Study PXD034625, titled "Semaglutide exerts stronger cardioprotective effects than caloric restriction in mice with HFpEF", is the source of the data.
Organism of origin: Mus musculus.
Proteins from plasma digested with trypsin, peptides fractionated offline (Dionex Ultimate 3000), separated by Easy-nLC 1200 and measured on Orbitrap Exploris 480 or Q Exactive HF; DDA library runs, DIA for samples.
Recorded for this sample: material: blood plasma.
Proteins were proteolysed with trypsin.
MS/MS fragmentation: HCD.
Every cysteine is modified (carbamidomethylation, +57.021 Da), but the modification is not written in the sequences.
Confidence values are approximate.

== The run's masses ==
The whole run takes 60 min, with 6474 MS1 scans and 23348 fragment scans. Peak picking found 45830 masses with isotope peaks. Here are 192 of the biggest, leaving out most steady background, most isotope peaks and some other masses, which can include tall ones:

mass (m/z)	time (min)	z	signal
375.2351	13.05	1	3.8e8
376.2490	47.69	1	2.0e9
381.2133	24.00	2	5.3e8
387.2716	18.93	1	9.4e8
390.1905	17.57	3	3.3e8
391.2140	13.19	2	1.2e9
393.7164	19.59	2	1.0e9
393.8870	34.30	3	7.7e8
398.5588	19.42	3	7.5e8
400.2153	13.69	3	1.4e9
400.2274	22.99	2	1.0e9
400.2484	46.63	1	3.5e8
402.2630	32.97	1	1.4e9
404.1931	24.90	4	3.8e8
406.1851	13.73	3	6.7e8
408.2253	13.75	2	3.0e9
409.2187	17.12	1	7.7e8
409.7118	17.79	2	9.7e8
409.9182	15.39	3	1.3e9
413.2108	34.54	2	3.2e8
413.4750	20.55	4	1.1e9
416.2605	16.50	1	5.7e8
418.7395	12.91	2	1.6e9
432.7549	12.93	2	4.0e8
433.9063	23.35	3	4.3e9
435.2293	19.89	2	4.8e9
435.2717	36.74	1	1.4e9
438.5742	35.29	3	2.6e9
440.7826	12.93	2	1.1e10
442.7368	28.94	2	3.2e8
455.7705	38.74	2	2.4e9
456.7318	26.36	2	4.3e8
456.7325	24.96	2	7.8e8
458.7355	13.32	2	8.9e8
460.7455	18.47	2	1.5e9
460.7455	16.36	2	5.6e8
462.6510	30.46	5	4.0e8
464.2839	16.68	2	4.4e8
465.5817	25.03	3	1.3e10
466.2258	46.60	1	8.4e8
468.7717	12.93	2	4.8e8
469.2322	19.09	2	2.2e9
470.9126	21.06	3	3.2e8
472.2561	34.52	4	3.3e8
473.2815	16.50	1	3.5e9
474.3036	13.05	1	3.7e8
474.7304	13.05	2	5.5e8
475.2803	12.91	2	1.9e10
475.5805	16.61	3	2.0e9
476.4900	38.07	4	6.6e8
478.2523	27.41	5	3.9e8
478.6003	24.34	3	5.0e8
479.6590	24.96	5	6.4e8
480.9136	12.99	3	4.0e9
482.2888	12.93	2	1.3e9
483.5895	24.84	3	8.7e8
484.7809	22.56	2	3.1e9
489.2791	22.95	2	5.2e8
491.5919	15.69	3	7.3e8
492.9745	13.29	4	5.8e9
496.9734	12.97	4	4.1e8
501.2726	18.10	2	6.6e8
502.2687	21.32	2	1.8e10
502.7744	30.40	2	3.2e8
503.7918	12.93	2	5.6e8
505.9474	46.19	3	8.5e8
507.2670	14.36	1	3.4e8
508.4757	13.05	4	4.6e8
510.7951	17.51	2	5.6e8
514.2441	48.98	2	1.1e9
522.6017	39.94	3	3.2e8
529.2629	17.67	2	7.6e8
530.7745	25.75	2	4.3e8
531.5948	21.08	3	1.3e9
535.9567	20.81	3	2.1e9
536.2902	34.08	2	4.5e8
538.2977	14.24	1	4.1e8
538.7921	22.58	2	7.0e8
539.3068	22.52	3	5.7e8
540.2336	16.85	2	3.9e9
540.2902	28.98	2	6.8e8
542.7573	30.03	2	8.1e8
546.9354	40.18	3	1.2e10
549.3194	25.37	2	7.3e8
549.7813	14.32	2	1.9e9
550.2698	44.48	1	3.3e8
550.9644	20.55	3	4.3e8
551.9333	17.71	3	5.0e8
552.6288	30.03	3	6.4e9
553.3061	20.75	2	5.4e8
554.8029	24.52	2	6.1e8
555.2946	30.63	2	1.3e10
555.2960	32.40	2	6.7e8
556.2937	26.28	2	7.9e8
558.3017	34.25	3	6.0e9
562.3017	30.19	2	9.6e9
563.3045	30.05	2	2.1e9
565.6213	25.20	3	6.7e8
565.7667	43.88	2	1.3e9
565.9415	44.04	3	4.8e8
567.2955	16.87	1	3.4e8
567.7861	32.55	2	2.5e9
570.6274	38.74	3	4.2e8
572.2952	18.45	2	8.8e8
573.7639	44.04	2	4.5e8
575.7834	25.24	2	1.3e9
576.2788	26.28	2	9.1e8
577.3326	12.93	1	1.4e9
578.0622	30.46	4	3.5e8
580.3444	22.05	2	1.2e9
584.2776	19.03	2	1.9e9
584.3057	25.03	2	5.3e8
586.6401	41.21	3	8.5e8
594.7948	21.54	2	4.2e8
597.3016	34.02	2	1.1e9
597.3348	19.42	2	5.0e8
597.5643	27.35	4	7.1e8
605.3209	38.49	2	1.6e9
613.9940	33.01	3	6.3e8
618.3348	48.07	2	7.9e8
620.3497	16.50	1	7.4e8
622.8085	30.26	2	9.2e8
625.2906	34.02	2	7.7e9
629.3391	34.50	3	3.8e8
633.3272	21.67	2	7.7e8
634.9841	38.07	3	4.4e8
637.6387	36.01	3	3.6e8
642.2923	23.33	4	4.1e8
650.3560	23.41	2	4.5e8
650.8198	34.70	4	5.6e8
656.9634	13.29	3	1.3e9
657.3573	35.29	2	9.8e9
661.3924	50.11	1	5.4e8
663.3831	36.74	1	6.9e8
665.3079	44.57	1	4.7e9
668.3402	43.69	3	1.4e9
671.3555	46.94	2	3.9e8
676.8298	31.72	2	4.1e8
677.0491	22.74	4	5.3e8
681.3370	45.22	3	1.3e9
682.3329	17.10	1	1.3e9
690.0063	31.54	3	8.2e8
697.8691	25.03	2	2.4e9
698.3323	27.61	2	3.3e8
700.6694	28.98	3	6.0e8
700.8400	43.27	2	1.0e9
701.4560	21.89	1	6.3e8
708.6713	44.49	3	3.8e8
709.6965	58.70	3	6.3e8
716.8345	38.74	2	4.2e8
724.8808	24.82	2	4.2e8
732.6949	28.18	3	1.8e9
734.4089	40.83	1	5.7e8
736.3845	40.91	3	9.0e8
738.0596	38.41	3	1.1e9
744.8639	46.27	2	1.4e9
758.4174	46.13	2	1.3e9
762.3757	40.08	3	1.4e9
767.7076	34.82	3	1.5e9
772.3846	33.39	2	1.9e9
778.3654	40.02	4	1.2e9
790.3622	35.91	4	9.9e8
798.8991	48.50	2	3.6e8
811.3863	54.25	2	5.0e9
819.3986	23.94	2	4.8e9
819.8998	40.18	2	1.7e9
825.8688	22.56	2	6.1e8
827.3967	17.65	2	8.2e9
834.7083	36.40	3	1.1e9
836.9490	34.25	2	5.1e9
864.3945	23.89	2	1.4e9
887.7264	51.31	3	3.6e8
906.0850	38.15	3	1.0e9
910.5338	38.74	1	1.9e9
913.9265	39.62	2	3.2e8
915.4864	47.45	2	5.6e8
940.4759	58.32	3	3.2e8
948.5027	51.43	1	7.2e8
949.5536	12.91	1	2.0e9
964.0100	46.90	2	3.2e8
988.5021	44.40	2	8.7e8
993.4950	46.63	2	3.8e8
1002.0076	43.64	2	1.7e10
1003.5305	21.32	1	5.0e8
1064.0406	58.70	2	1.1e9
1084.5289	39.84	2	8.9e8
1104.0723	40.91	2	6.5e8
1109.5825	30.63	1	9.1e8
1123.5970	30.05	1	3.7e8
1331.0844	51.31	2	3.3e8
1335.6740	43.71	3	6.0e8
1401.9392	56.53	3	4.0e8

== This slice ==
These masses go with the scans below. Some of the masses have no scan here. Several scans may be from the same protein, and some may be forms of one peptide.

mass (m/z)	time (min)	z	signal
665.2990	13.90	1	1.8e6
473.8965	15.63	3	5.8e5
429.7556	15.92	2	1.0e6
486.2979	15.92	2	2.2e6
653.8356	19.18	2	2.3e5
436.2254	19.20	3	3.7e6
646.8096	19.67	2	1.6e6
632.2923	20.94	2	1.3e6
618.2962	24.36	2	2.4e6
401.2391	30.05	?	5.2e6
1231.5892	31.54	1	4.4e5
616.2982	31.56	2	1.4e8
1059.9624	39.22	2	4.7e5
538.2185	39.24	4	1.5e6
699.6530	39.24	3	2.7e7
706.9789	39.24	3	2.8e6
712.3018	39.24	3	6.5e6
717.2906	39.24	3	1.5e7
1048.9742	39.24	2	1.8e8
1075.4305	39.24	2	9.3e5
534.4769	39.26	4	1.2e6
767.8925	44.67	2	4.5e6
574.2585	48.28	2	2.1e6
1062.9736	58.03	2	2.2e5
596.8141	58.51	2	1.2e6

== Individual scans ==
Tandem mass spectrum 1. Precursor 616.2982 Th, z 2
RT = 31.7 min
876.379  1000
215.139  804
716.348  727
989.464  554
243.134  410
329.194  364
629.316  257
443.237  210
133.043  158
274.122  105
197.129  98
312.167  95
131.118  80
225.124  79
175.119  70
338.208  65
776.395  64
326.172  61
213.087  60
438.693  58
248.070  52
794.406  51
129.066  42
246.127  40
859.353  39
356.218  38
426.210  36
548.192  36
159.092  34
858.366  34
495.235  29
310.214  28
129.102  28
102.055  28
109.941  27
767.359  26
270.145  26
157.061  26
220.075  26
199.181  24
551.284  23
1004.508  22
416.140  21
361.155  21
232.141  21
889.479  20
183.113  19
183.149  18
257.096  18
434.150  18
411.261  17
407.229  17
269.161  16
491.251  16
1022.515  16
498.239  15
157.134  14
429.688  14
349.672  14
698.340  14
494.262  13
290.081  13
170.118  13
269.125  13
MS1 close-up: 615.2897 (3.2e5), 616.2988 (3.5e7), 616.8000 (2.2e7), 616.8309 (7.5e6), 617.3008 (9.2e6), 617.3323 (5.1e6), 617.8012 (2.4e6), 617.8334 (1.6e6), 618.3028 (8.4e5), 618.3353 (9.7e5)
Assignment: EIICSWNPGR
Probability: 99%
Protein: Leukemia inhibitory factor receptor (Lifr, P42703)
Explained peaks:
175.119 y1+
232.141 y2+
329.194 y3+
443.237 y4+
629.316 y5+
716.348 y6+
876.379 y7+
438.693 y7++
989.464 y8+
495.235 y8++
243.134 b2+
356.218 b3+
312.167 y3-NH3+
426.210 y4-NH3+
698.340 y6-H2O+
349.672 y6-H2O++
858.366 y7-H2O+
859.353 y7-NH3+
429.688 y7-H2O++
225.124 b2-H2O+
338.208 b3-H2O+
498.239 b4-H2O+
102.055 a1+
215.139 a2+
220.075 int(CS-CO)
246.127 int(IC-CO)
248.070 int(CS)
269.125 int(NPG)
274.122 int(IC)
361.155 int(ICS)
416.140 int(CSW-H2O)
434.150 int(CSW)
548.192 int(CSWN)
133.043 Imm-C(cam)
159.092 Imm-W

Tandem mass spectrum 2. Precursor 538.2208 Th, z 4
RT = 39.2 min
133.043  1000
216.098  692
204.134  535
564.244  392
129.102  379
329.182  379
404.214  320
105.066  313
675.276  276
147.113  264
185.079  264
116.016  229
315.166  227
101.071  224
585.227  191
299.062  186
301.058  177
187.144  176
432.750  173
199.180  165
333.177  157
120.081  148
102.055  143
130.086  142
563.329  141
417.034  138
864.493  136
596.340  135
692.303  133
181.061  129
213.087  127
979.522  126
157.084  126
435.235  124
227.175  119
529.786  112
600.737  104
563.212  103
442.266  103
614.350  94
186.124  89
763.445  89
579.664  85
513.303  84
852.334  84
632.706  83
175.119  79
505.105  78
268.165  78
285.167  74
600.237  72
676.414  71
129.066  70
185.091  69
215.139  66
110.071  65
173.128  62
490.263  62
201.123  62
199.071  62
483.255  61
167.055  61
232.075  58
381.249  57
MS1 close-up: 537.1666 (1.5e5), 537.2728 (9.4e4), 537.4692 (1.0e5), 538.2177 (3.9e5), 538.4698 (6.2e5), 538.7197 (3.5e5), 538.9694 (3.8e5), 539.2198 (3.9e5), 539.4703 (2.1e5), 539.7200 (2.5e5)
Assignment: SQLLATLCSGDVCQCAEGK, carrying an iron(III) ion in place of three protons (+52.911 Da) at an undetermined site
Probability: 90%
Protein: Complement C4-B (C4b, P01029) (or a close relative)
Explained peaks:
147.113 y1+
204.134 y2+
333.177 y3+
404.214 y4+
564.244 y5+
692.303 y6+
852.334 y7+
216.098 b2+
329.182 b3+
442.266 b4+
513.303 b5+
614.350 b6+
129.102 y1-H2O+
130.086 y1-NH3+
186.124 y2-H2O+
315.166 y3-H2O+
675.276 y6-NH3+
199.071 b2-NH3+
596.340 b6-H2O+
101.071 Imm-Q
102.055 Imm-E
133.043 Imm-C(cam)

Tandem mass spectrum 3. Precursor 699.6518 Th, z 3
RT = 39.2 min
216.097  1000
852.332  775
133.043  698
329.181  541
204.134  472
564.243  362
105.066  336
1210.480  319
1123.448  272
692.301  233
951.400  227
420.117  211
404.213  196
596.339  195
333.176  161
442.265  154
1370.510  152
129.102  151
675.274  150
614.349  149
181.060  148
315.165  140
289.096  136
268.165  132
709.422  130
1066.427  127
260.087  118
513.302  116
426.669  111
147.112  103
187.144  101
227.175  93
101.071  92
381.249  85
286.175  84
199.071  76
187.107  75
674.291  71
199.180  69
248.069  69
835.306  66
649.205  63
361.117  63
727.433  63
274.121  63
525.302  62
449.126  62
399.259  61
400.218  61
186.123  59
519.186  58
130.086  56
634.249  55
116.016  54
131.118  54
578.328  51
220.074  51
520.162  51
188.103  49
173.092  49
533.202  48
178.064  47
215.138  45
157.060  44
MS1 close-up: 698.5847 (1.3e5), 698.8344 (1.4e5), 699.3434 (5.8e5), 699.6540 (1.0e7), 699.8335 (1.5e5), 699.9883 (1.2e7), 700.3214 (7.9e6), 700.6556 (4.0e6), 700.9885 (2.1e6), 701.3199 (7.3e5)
Against scan 2, this peptide measures about 52.92 Da lighter. The peaks in common include scan 2's b6+, y1+, y2+, y3+, y4+, y5+, y6+ and y7+.
Assignment: SQLLATLCSGDVCQCAEGK
Probability: 99%
Protein: Complement C4-B (C4b, P01029) (or a close relative)
Explained peaks:
147.112 y1+
204.134 y2+
333.176 y3+
404.213 y4+
564.243 y5+
692.301 y6+
852.332 y7+
426.669 y7++
951.400 y8+
1066.427 y9+
1123.448 y10+
1210.480 y11+
1370.510 y12+
216.097 b2+
329.181 b3+
442.265 b4+
513.302 b5+
614.349 b6+
727.433 b7+
129.102 y1-H2O+
130.086 y1-NH3+
186.123 y2-H2O+
187.107 y2-NH3+
315.165 y3-H2O+
674.291 y6-H2O+
675.274 y6-NH3+
835.306 y7-NH3+
199.071 b2-NH3+
596.339 b6-H2O+
709.422 b7-H2O+
188.103 a2+
173.092 int(AT)
187.144 int(TL-CO)
199.180 int(LL-CO)
215.138 int(TL)
220.074 int(CS-CO)
227.175 int(LL)
248.069 int(CS)
260.087 int(SGD)
268.165 int(LAT-H2O)
274.121 int(LC)
286.175 int(LAT)
289.096 int(CQ)
361.117 int(CAE)
399.259 int(LLAT)
420.117 int(CSGD)
449.126 int(CQC)
520.162 int(CQCA)
101.071 Imm-Q
133.043 Imm-C(cam)

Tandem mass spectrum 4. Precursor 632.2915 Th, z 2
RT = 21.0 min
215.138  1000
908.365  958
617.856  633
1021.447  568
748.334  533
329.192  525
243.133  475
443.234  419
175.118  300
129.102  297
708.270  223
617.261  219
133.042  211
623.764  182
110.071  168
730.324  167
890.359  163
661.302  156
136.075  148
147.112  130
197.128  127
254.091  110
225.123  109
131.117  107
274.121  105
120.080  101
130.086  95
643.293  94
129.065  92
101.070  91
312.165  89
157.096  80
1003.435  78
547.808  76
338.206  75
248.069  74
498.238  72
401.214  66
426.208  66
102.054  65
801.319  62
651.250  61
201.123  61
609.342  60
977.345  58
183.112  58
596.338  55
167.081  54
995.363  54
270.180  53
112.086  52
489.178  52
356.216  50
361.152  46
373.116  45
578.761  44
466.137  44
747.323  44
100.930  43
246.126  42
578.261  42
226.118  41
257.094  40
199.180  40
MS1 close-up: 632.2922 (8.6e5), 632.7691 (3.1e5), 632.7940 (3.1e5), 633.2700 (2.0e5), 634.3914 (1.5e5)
Against scan 1, this peptide measures about 31.99 Da heavier. Recurring here: that scan's b2+, b3+, y1+, y3+ and y4+. Shifted by that mass: that scan's y5+ to 661.302, y6+ to 748.334, y7+ to 908.365, y8+ to 1021.447.
Assignment: EIICSW[Dioxidation]NPGR
Probability: 90%
Protein: Leukemia inhibitory factor receptor (Lifr, P42703)
Explained peaks:
175.118 y1+
329.192 y3+
443.234 y4+
661.302 y5+
748.334 y6+
908.365 y7+
1021.447 y8+
243.133 b2+
356.216 b3+
312.165 y3-NH3+
426.208 y4-NH3+
730.324 y6-H2O+
890.359 y7-H2O+
1003.435 y8-H2O+
225.123 b2-H2O+
338.206 b3-H2O+
498.238 b4-H2O+
102.054 a1+
215.138 a2+
246.126 int(IC-CO)
248.069 int(CS)
274.121 int(IC)
361.152 int(ICS)
466.137 int(CSW[Dioxidation])
112.086 Imm-R-NH3
133.042 Imm-C(cam)

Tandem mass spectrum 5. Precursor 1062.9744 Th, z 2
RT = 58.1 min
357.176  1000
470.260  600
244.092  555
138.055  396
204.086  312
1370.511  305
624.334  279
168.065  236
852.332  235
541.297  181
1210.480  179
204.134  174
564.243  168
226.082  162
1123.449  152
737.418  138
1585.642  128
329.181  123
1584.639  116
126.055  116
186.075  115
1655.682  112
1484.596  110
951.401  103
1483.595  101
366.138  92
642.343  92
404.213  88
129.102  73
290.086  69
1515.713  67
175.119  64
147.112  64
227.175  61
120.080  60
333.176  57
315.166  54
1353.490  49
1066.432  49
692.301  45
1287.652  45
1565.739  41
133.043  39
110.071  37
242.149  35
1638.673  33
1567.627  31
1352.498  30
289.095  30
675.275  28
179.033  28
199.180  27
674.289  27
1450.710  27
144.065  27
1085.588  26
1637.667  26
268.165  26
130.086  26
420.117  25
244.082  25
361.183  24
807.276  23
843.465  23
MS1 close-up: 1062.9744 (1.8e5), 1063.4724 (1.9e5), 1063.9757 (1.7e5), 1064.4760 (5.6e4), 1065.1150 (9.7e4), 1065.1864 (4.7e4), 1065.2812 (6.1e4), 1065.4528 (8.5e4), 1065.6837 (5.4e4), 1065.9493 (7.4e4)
Against scan 3, the neutral mass is about 28.00 Da heavier. Shared peaks include that scan's y5+, y6+, y7+, y8+, y9+, y10+, y11+ and y12+. Shifted by that mass: that scan's b2+ to 244.092, b3+ to 357.176, b4+ to 470.260, b5+ to 541.297, b6+ to 642.343.
Assignment: [Formyl]-SQLLATLCSGDVCQCAEGK
Probability: 85%
Protein: Complement C4-B (C4b, P01029) (or a close relative)
Explained peaks:
147.112 y1+
204.134 y2+
333.176 y3+
404.213 y4+
564.243 y5+
692.301 y6+
852.332 y7+
951.401 y8+
1066.432 y9+
1123.449 y10+
1210.480 y11+
1370.511 y12+
1483.595 y13+
1584.639 y14+
1655.682 y15+
244.092 b2+
357.176 b3+
470.260 b4+
541.297 b5+
642.343 b6+
129.102 y1-H2O+
130.086 y1-NH3+
315.166 y3-H2O+
674.289 y6-H2O+
675.275 y6-NH3+
1352.498 y12-H2O+
1353.490 y12-NH3+
1567.627 y14-NH3+
1637.667 y15-H2O+
226.082 b2-H2O+
624.334 b6-H2O+
737.418 b7-H2O+
329.181 a3+
199.180 int(LL-CO)
227.175 int(LL)
242.149 int(QL)
289.095 int(CQ)
420.117 int(CSGD)
133.043 Imm-C(cam)
1484.596 y13+ isotope
1585.642 y14+ isotope
1638.673 y15-H2O+ isotope

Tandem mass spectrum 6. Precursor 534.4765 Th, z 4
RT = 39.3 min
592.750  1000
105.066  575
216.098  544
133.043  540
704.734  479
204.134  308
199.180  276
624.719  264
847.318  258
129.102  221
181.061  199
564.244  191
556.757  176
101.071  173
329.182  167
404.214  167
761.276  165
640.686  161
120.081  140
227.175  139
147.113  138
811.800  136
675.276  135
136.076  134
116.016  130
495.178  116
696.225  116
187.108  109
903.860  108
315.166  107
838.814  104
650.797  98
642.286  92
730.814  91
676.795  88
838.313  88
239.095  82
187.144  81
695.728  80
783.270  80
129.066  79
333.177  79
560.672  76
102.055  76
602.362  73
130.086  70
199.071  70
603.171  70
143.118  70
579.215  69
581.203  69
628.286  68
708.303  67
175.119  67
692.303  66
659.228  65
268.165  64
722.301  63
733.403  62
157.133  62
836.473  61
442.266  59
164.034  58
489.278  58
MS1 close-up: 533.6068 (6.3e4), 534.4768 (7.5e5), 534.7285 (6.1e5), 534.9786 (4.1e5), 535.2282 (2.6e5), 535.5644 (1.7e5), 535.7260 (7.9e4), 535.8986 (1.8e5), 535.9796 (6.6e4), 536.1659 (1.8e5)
Against scan 3, this peptide measures about 37.94 Da heavier. The peaks in common include scan 3's b3+, b4+, y1+, y2+, y3+, y4+, y5+ and y6+.
Assignment: SQLLATLCSGDVCQCAEGK with a calcium ion in place of two protons (+37.947 Da); the site is not settled
Probability: 90%
Protein: Complement C4-B (C4b, P01029) (or a close relative)
Explained peaks:
147.113 y1+
204.134 y2+
333.177 y3+
404.214 y4+
564.244 y5+
692.303 y6+
581.203 y10++
624.719 y11++
704.734 y12++
761.276 y13++
811.800 y14++
847.318 y15++
903.860 y16++
216.098 b2+
329.182 b3+
442.266 b4+
129.102 y1-H2O+
130.086 y1-NH3+
187.108 y2-NH3+
315.166 y3-H2O+
675.276 y6-NH3+
695.728 y12-H2O++
696.225 y12-NH3++
838.313 y15-H2O++
199.071 b2-NH3+
199.180 int(LL-CO)
227.175 int(LL)
101.071 Imm-Q
102.055 Imm-E
133.043 Imm-C(cam)
838.814 y15-H2O++ isotope

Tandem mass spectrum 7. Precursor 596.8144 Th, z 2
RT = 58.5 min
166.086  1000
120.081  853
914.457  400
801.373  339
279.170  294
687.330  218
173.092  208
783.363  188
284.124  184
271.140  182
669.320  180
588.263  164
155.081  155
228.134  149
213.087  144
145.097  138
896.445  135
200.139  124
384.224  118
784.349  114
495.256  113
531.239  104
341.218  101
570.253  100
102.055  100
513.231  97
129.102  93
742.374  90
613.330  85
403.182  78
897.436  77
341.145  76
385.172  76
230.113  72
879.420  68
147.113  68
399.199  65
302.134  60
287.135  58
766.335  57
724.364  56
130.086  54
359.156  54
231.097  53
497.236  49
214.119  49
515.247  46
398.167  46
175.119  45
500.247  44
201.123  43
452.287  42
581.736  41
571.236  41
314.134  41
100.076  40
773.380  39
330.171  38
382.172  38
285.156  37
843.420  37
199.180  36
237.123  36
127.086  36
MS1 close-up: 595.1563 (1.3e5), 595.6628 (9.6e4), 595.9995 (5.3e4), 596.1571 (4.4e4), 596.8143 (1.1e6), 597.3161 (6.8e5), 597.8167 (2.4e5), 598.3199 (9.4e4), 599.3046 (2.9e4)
Assignment: ATETQGVNLLF
Probability: 99%
Protein: Complement C4-B (C4b, P01029)
Explained peaks:
166.086 y1+
279.170 y2+
173.092 b2+
302.134 b3+
403.182 b4+
531.239 b5+
588.263 b6+
687.330 b7+
801.373 b8+
914.457 b9+
155.081 b2-H2O+
284.124 b3-H2O+
385.172 b4-H2O+
513.231 b5-H2O+
570.253 b6-H2O+
571.236 b6-NH3+
669.320 b7-H2O+
783.363 b8-H2O+
784.349 b8-NH3+
896.445 b9-H2O+
897.436 b9-NH3+
145.097 a2+
773.380 a8+
200.139 int(NL-CO)
213.087 int(TE-H2O)
214.119 int(VN)
228.134 int(NL)
230.113 int(TQ)
231.097 int(TE)
271.140 int(GVN)
285.156 int(QGV)
287.135 int(TQG)
341.145 int(ETQ-H2O)
341.218 int(NLL)
359.156 int(ETQ)
384.224 int(GVNL)
399.199 int(QGVN)
102.055 Imm-E
120.081 Imm-F

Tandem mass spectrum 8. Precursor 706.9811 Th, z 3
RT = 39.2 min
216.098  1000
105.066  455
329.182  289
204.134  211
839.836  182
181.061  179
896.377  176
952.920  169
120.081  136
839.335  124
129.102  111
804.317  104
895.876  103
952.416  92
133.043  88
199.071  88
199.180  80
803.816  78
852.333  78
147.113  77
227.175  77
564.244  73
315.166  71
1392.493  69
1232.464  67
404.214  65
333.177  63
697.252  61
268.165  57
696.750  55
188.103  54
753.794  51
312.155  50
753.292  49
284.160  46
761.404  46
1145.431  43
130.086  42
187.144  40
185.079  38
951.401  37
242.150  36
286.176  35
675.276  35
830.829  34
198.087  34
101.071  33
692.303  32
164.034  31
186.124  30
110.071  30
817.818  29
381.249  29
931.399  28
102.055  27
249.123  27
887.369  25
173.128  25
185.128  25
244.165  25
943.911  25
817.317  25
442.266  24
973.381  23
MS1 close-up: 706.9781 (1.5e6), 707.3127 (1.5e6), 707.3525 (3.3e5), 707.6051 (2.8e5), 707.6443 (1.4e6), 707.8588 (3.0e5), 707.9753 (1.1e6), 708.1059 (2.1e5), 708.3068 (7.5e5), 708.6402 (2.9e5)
Against scan 3, this peptide measures about 21.99 Da heavier. Shared peaks include scan 3's y1+, y2+, y3+, y4+, y5+, y6+, y7+ and y8+. Moved by the same mass: that scan's y10+ to 1145.431, y11+ to 1232.464, y12+ to 1392.493.
Assignment: SQLLATLCSGDVCQCAEGK plus a sodium ion in place of a proton (+21.982 Da), site not determined
Probability: 90%
Protein: Complement C4-B (C4b, P01029) (or a close relative)
Explained peaks:
147.113 y1+
204.134 y2+
333.177 y3+
404.214 y4+
564.244 y5+
692.303 y6+
852.333 y7+
951.401 y8+
1145.431 y10+
1232.464 y11+
1392.493 y12+
696.750 y12++
753.292 y13++
803.816 y14++
839.335 y15++
895.876 y16++
952.416 y17++
216.098 b2+
329.182 b3+
442.266 b4+
129.102 y1-H2O+
130.086 y1-NH3+
186.124 y2-H2O+
315.166 y3-H2O+
675.276 y6-NH3+
830.829 y15-NH3++
887.369 y16-NH3++
943.911 y17-NH3++
198.087 b2-H2O+
199.071 b2-NH3+
312.155 b3-NH3+
188.103 a2+
185.128 int(LA)
199.180 int(LL-CO)
227.175 int(LL)
242.150 int(QL)
268.165 int(LAT-H2O)
286.176 int(LAT)
101.071 Imm-Q
102.055 Imm-E
133.043 Imm-C(cam)
697.252 y12++ isotope
753.794 y13++ isotope
804.317 y14++ isotope
839.836 y15++ isotope
896.377 y16++ isotope
952.920 y17++ isotope

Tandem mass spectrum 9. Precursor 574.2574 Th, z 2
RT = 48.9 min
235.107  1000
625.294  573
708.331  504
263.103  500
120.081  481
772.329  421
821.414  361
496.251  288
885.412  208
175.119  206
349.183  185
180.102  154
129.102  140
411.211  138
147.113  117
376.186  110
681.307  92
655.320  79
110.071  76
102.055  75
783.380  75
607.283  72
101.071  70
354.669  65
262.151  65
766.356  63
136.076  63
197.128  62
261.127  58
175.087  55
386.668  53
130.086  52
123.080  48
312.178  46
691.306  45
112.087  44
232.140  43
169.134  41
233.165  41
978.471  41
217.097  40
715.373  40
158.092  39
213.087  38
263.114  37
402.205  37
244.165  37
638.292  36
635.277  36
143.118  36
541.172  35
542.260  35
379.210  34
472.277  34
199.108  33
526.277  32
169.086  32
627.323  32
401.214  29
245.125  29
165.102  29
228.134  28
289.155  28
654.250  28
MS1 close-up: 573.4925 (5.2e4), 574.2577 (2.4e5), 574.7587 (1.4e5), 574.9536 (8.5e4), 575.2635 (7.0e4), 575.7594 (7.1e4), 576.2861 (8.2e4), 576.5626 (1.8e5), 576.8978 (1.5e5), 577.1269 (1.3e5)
Assignment: DFLM[Oxidation]EFSSR
Probability: 99%
Protein: Complement C4-B (C4b, P01029) (or a close relative)
Explained peaks:
175.119 y1+
262.151 y2+
349.183 y3+
496.251 y4+
625.294 y5+
772.329 y6+
386.668 y6++
885.412 y7+
263.103 b2+
376.186 b3+
158.092 y1-NH3+
245.125 y2-NH3+
607.283 y5-H2O+
708.331 y6-CH4SO+
354.669 y6-CH4SO++
821.414 y7-CH4SO+
235.107 a2+
542.260 prec-CH4SO++
261.127 int(LM[Oxidation])
102.055 Imm-E
112.087 Imm-R-NH3
120.081 Imm-F

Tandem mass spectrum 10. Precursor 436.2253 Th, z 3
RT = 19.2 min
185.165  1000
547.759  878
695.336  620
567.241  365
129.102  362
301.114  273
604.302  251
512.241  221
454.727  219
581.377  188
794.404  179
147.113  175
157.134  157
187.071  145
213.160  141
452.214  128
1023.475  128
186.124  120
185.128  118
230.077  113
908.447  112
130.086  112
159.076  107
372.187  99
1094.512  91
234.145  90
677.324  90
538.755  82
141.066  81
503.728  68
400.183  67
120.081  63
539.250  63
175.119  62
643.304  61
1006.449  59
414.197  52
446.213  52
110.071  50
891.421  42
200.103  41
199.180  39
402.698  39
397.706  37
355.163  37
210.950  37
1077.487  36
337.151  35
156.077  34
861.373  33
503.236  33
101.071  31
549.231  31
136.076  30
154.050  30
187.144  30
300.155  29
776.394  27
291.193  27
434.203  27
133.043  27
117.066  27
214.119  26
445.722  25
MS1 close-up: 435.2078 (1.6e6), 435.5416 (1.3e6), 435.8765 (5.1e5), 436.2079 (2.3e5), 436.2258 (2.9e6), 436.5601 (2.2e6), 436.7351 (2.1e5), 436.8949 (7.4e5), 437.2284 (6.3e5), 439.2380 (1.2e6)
Assignment: VIADNVKDW[Dioxidation]SK
Probability: 90%
Protein: Triosephosphate isomerase (Tpi1, P17751)
Explained peaks:
147.113 y1+
234.145 y2+
452.214 y3+
567.241 y4+
695.336 y5+
794.404 y6+
397.706 y6++
908.447 y7+
454.727 y7++
1023.475 y8+
512.241 y8++
1094.512 y9+
547.759 y9++
604.302 y10++
213.160 b2+
129.102 y1-H2O+
130.086 y1-NH3+
434.203 y3-H2O+
549.231 y4-H2O+
677.324 y5-H2O+
776.394 y6-H2O+
891.421 y7-NH3+
445.722 y7-H2O++
446.213 y7-NH3++
1006.449 y8-NH3+
503.236 y8-H2O++
503.728 y8-NH3++
1077.487 y9-NH3+
538.755 y9-H2O++
539.250 y9-NH3++
185.165 a2+
157.134 int(IA-CO)
159.076 int(AD-CO)
185.128 int(IA)
186.124 int(NV-CO)
187.071 int(AD)
214.119 int(NV)
230.077 int(DN)
300.155 int(IAD)
301.114 int(ADN)
400.183 int(ADNV)
414.197 int(IADN)

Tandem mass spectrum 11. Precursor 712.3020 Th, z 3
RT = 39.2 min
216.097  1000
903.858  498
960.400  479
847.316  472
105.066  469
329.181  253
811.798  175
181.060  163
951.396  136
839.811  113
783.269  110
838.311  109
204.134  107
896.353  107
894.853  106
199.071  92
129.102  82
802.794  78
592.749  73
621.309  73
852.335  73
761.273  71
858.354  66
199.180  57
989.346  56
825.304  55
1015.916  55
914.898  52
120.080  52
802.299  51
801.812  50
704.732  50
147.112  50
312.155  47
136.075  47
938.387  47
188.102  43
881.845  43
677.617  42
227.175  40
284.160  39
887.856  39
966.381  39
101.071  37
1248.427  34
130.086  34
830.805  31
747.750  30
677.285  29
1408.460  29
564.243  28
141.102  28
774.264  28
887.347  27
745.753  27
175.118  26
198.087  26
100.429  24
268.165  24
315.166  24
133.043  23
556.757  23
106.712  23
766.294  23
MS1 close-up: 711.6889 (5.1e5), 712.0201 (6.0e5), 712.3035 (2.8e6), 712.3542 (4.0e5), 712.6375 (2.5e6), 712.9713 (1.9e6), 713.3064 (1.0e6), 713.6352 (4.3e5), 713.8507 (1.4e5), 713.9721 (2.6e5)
The same neutral mass as scan 6, in a different charge state and at about the same time. Shared peaks include that scan's y1+, y2+, y5+, y12++, y13++, y14++, y15++ and y16++.
Assignment: SQLLATLCSGDVCQCAEGK with a calcium ion in place of two protons (+37.947 Da) (unlocalised)
Probability: 90%
Protein: Complement C4-B (C4b, P01029) (or a close relative)
Explained peaks:
147.112 y1+
204.134 y2+
564.243 y5+
852.335 y7+
951.396 y8+
1248.427 y11+
1408.460 y12+
704.732 y12++
761.273 y13++
811.798 y14++
847.316 y15++
903.858 y16++
960.400 y17++
216.097 b2+
329.181 b3+
129.102 y1-H2O+
130.086 y1-NH3+
315.166 y3-H2O+
802.794 y14-H2O++
838.311 y15-H2O++
894.853 y16-H2O++
1015.916 y18-NH3++
198.087 b2-H2O+
199.071 b2-NH3+
312.155 b3-NH3+
188.102 a2+
199.180 int(LL-CO)
227.175 int(LL)
101.071 Imm-Q
133.043 Imm-C(cam)

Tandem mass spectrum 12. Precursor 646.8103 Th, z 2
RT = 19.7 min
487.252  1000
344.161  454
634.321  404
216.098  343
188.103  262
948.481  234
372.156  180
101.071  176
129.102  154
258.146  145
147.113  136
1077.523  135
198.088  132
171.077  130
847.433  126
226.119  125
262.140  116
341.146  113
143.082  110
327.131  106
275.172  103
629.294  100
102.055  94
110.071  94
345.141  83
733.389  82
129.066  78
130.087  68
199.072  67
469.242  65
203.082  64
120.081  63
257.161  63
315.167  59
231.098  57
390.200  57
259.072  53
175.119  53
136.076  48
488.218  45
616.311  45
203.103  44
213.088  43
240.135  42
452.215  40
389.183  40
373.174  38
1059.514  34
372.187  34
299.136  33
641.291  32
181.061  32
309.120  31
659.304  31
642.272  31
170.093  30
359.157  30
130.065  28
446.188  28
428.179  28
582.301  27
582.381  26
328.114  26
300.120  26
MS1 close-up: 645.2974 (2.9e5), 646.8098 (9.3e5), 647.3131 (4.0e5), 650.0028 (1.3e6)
Assignment: NTETNVFPQDK
Probability: 99%
Protein: Leukemia inhibitory factor receptor (Lifr, P42703)
Explained peaks:
147.113 y1+
262.140 y2+
390.200 y3+
487.252 y4+
634.321 y5+
733.389 y6+
847.433 y7+
948.481 y8+
1077.523 y9+
216.098 b2+
345.141 b3+
446.188 b4+
659.304 b6+
129.102 y1-H2O+
130.087 y1-NH3+
372.187 y3-H2O+
373.174 y3-NH3+
469.242 y4-H2O+
616.311 y5-H2O+
1059.514 y9-H2O+
198.088 b2-H2O+
199.072 b2-NH3+
327.131 b3-H2O+
328.114 b3-NH3+
428.179 b4-H2O+
641.291 b6-H2O+
642.272 b6-NH3+
188.103 a2+
203.103 int(TE-CO)
213.088 int(TE-H2O)
226.119 int(PQ)
231.098 int(TE)
315.167 int(TNV)
341.146 int(PQD)
488.218 int(FPQD)
101.071 Imm-Q
102.055 Imm-E
120.081 Imm-F

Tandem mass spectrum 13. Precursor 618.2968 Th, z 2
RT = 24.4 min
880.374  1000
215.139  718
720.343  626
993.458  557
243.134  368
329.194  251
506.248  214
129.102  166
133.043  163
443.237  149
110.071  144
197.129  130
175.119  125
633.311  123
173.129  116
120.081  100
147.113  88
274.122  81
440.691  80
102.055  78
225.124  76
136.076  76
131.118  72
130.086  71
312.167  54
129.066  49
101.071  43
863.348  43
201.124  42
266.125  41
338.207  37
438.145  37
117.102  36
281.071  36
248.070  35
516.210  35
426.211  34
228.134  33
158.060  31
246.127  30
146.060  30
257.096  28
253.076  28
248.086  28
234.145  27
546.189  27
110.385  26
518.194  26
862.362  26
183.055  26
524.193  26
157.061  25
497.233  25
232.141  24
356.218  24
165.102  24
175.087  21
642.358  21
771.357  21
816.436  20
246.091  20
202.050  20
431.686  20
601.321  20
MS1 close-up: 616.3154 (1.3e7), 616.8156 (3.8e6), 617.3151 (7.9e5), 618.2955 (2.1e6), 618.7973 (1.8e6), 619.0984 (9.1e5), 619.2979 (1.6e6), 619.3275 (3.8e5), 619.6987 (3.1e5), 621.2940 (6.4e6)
Compared with scan 1, the neutral mass is about 4.00 Da heavier. Recurring here: scan 1's b2+, b3+, y1+, y2+, y3+ and y4+. Moved by the same mass, divided by the ion's charge: scan 1's y5+ to 633.311, y6+ to 720.343, y7+ to 880.374, y7++ to 440.691, y8+ to 993.458.
Assignment: EIICSW[Trp->Kynurenin]NPGR
Probability: 90%
Protein: Leukemia inhibitory factor receptor (Lifr, P42703)
Explained peaks:
175.119 y1+
232.141 y2+
329.194 y3+
443.237 y4+
633.311 y5+
720.343 y6+
880.374 y7+
440.691 y7++
993.458 y8+
497.233 y8++
243.134 b2+
356.218 b3+
312.167 y3-NH3+
426.211 y4-NH3+
862.362 y7-H2O+
863.348 y7-NH3+
431.686 y7-H2O++
225.124 b2-H2O+
338.207 b3-H2O+
102.055 a1+
215.139 a2+
246.127 int(IC-CO)
248.070 int(CS)
274.122 int(IC)
438.145 int(CSW[Trp->Kynurenin])
133.043 Imm-C(cam)

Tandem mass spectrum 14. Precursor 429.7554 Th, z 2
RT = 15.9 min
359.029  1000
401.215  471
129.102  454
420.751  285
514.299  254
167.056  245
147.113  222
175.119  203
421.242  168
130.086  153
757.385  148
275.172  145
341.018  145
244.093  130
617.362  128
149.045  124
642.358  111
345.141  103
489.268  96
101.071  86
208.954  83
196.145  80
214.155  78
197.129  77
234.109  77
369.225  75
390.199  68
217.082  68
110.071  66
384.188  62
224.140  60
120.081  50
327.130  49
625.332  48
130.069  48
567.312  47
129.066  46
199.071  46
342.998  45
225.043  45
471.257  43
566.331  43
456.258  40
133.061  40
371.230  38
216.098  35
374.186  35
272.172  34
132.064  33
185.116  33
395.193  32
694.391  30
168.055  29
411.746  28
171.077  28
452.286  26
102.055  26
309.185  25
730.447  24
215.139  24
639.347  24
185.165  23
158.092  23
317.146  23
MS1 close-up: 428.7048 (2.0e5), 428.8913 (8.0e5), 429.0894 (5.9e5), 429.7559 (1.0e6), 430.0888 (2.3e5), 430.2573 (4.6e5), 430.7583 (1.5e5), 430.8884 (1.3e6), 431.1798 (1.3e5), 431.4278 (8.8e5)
Assignment: QLKVDGAK
Probability: 99%
Protein: Complement C4-B (C4b, P01029)
Explained peaks:
147.113 y1+
275.172 y3+
390.199 y4+
489.268 y5+
617.362 y6+
309.185 y6++
730.447 y7+
129.102 y1-H2O+
130.086 y1-NH3+
471.257 y5-H2O+
224.140 b2-H2O+
452.286 b4-NH3+
566.331 b5-H2O+
567.312 b5-NH3+
694.391 b7-H2O+
101.071 a1+
214.155 a2+
420.751 prec-H2O++
421.242 prec-NH3++
244.093 int(DGA)

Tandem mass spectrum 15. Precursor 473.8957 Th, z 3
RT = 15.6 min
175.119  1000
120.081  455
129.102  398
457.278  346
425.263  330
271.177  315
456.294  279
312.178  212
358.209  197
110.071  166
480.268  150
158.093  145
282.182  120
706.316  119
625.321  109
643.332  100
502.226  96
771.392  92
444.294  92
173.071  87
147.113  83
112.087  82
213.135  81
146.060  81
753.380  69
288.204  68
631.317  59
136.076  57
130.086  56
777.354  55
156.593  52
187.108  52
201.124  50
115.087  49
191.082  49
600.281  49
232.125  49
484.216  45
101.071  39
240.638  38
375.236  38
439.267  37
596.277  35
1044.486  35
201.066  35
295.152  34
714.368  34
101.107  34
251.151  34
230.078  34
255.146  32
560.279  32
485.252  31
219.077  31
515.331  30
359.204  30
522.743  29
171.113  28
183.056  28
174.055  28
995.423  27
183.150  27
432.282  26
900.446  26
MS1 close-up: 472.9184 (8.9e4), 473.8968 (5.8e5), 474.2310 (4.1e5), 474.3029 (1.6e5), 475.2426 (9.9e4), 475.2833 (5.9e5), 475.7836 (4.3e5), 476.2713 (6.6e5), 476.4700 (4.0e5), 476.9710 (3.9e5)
Assignment: KNDGSFGAW[Dioxidation]LHR
Probability: 90%
Protein: Complement C4-B (C4b, P01029)
Explained peaks:
175.119 y1+
312.178 y2+
156.593 y2++
425.263 y3+
213.135 y3++
643.332 y4+
714.368 y5+
771.392 y6+
502.226 b5+
706.316 b7+
777.354 b8+
995.423 b9+
158.093 y1-NH3+
295.152 y2-NH3+
625.321 y4-H2O+
484.216 b5-H2O+
101.107 a1+
230.078 int(ND)
251.151 int(LH)
110.071 Imm-H
112.087 Imm-R-NH3
120.081 Imm-F

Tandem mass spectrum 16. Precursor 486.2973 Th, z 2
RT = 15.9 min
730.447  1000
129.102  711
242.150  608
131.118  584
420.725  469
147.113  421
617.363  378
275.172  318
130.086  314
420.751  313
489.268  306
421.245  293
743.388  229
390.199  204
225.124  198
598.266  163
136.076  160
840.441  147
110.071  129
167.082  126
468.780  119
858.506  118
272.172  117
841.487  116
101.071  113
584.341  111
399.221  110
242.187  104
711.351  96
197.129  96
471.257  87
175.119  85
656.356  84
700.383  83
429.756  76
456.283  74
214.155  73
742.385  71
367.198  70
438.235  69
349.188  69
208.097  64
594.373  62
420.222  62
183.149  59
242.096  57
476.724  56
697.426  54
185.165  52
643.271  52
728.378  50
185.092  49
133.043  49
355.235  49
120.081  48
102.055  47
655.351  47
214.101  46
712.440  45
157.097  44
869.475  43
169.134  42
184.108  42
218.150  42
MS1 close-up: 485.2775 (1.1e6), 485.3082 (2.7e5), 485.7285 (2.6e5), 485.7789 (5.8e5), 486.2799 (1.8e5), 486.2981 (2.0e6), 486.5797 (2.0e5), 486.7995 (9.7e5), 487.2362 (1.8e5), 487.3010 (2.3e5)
Against scan 14, this peptide measures about 113.08 Da heavier. The two peak together, so the shorter may have broken off the longer in the ion source. Recurring here: that scan's y1+, y3+, y4+, y5+, y6+ and y7+.
Assignment: LQLKVDGAK
Probability: 99%
Protein: Complement C4-B (C4b, P01029)
Explained peaks:
147.113 y1+
218.150 y2+
275.172 y3+
390.199 y4+
489.268 y5+
617.363 y6+
730.447 y7+
858.506 y8+
429.756 y8++
242.150 b2+
355.235 b3+
697.426 b6+
129.102 y1-H2O+
130.086 y1-NH3+
471.257 y5-H2O+
712.440 y7-H2O+
420.751 y8-H2O++
421.245 y8-NH3++
225.124 b2-NH3+
214.155 a2+
242.187 int(LK)
456.283 int(LKVD)
101.071 Imm-Q

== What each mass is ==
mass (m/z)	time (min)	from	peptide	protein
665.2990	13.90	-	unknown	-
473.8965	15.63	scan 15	KNDGSFGAW[Dioxidation]LHR	C4b
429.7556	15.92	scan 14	QLKVDGAK	C4b
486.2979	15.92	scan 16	LQLKVDGAK	C4b
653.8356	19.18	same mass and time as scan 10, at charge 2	VIADNVKDW[Dioxidation]SK	Tpi1
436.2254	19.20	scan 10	VIADNVKDW[Dioxidation]SK	Tpi1
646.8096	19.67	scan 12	NTETNVFPQDK	Lifr
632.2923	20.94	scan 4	EIICSW[Dioxidation]NPGR	Lifr
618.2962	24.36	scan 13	EIICSW[Trp->Kynurenin]NPGR	Lifr
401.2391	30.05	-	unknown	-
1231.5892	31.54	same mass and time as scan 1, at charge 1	EIICSWNPGR	Lifr
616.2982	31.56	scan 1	EIICSWNPGR	Lifr
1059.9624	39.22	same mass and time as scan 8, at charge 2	SQLLATLCSGDVCQCAEGK with a sodium ion in place of a proton (+21.982 Da); the site is not settled	C4b (or a close relative)
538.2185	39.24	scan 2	SQLLATLCSGDVCQCAEGK + an iron(III) ion in place of three protons (+52.911 Da) (site open)	C4b (or a close relative)
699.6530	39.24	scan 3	SQLLATLCSGDVCQCAEGK	C4b (or a close relative)
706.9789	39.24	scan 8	SQLLATLCSGDVCQCAEGK plus a sodium ion in place of a proton (+21.982 Da), site not determined	C4b (or a close relative)
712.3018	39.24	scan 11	SQLLATLCSGDVCQCAEGK, carrying a calcium ion in place of two protons (+37.947 Da) at an undetermined site	C4b (or a close relative)
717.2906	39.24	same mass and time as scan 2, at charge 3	SQLLATLCSGDVCQCAEGK plus an iron(III) ion in place of three protons (+52.911 Da), site not determined	C4b (or a close relative)
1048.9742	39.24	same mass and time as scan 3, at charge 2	SQLLATLCSGDVCQCAEGK	C4b (or a close relative)
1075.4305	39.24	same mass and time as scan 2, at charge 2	SQLLATLCSGDVCQCAEGK and an iron(III) ion in place of three protons (+52.911 Da), position not fixed by the fragments	C4b (or a close relative)
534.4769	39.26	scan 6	SQLLATLCSGDVCQCAEGK + a calcium ion in place of two protons (+37.947 Da) (site open)	C4b (or a close relative)
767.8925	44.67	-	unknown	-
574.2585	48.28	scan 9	DFLM[Oxidation]EFSSR	C4b (or a close relative)
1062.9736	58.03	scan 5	[Formyl]-SQLLATLCSGDVCQCAEGK	C4b (or a close relative)
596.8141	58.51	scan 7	ATETQGVNLLF	C4b

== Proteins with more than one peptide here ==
- Scans 1, 4, 12 and 13: 2 peptides of Leukemia inhibitory factor receptor (Lifr, P42703). These scans cover residues 244-254 and 343-352 of its 1092 residues.
- Scans 2, 3, 5, 6, 7, 8, 9, 11, 14, 15 and 16: 6 peptides of Complement C4-B (C4b, P01029). These scans cover residues 122-132, 569-577, 1057-1068, 1570-1588 and 1726-1734 of its 1738 residues. 2 of the peptides could also come from a close relative.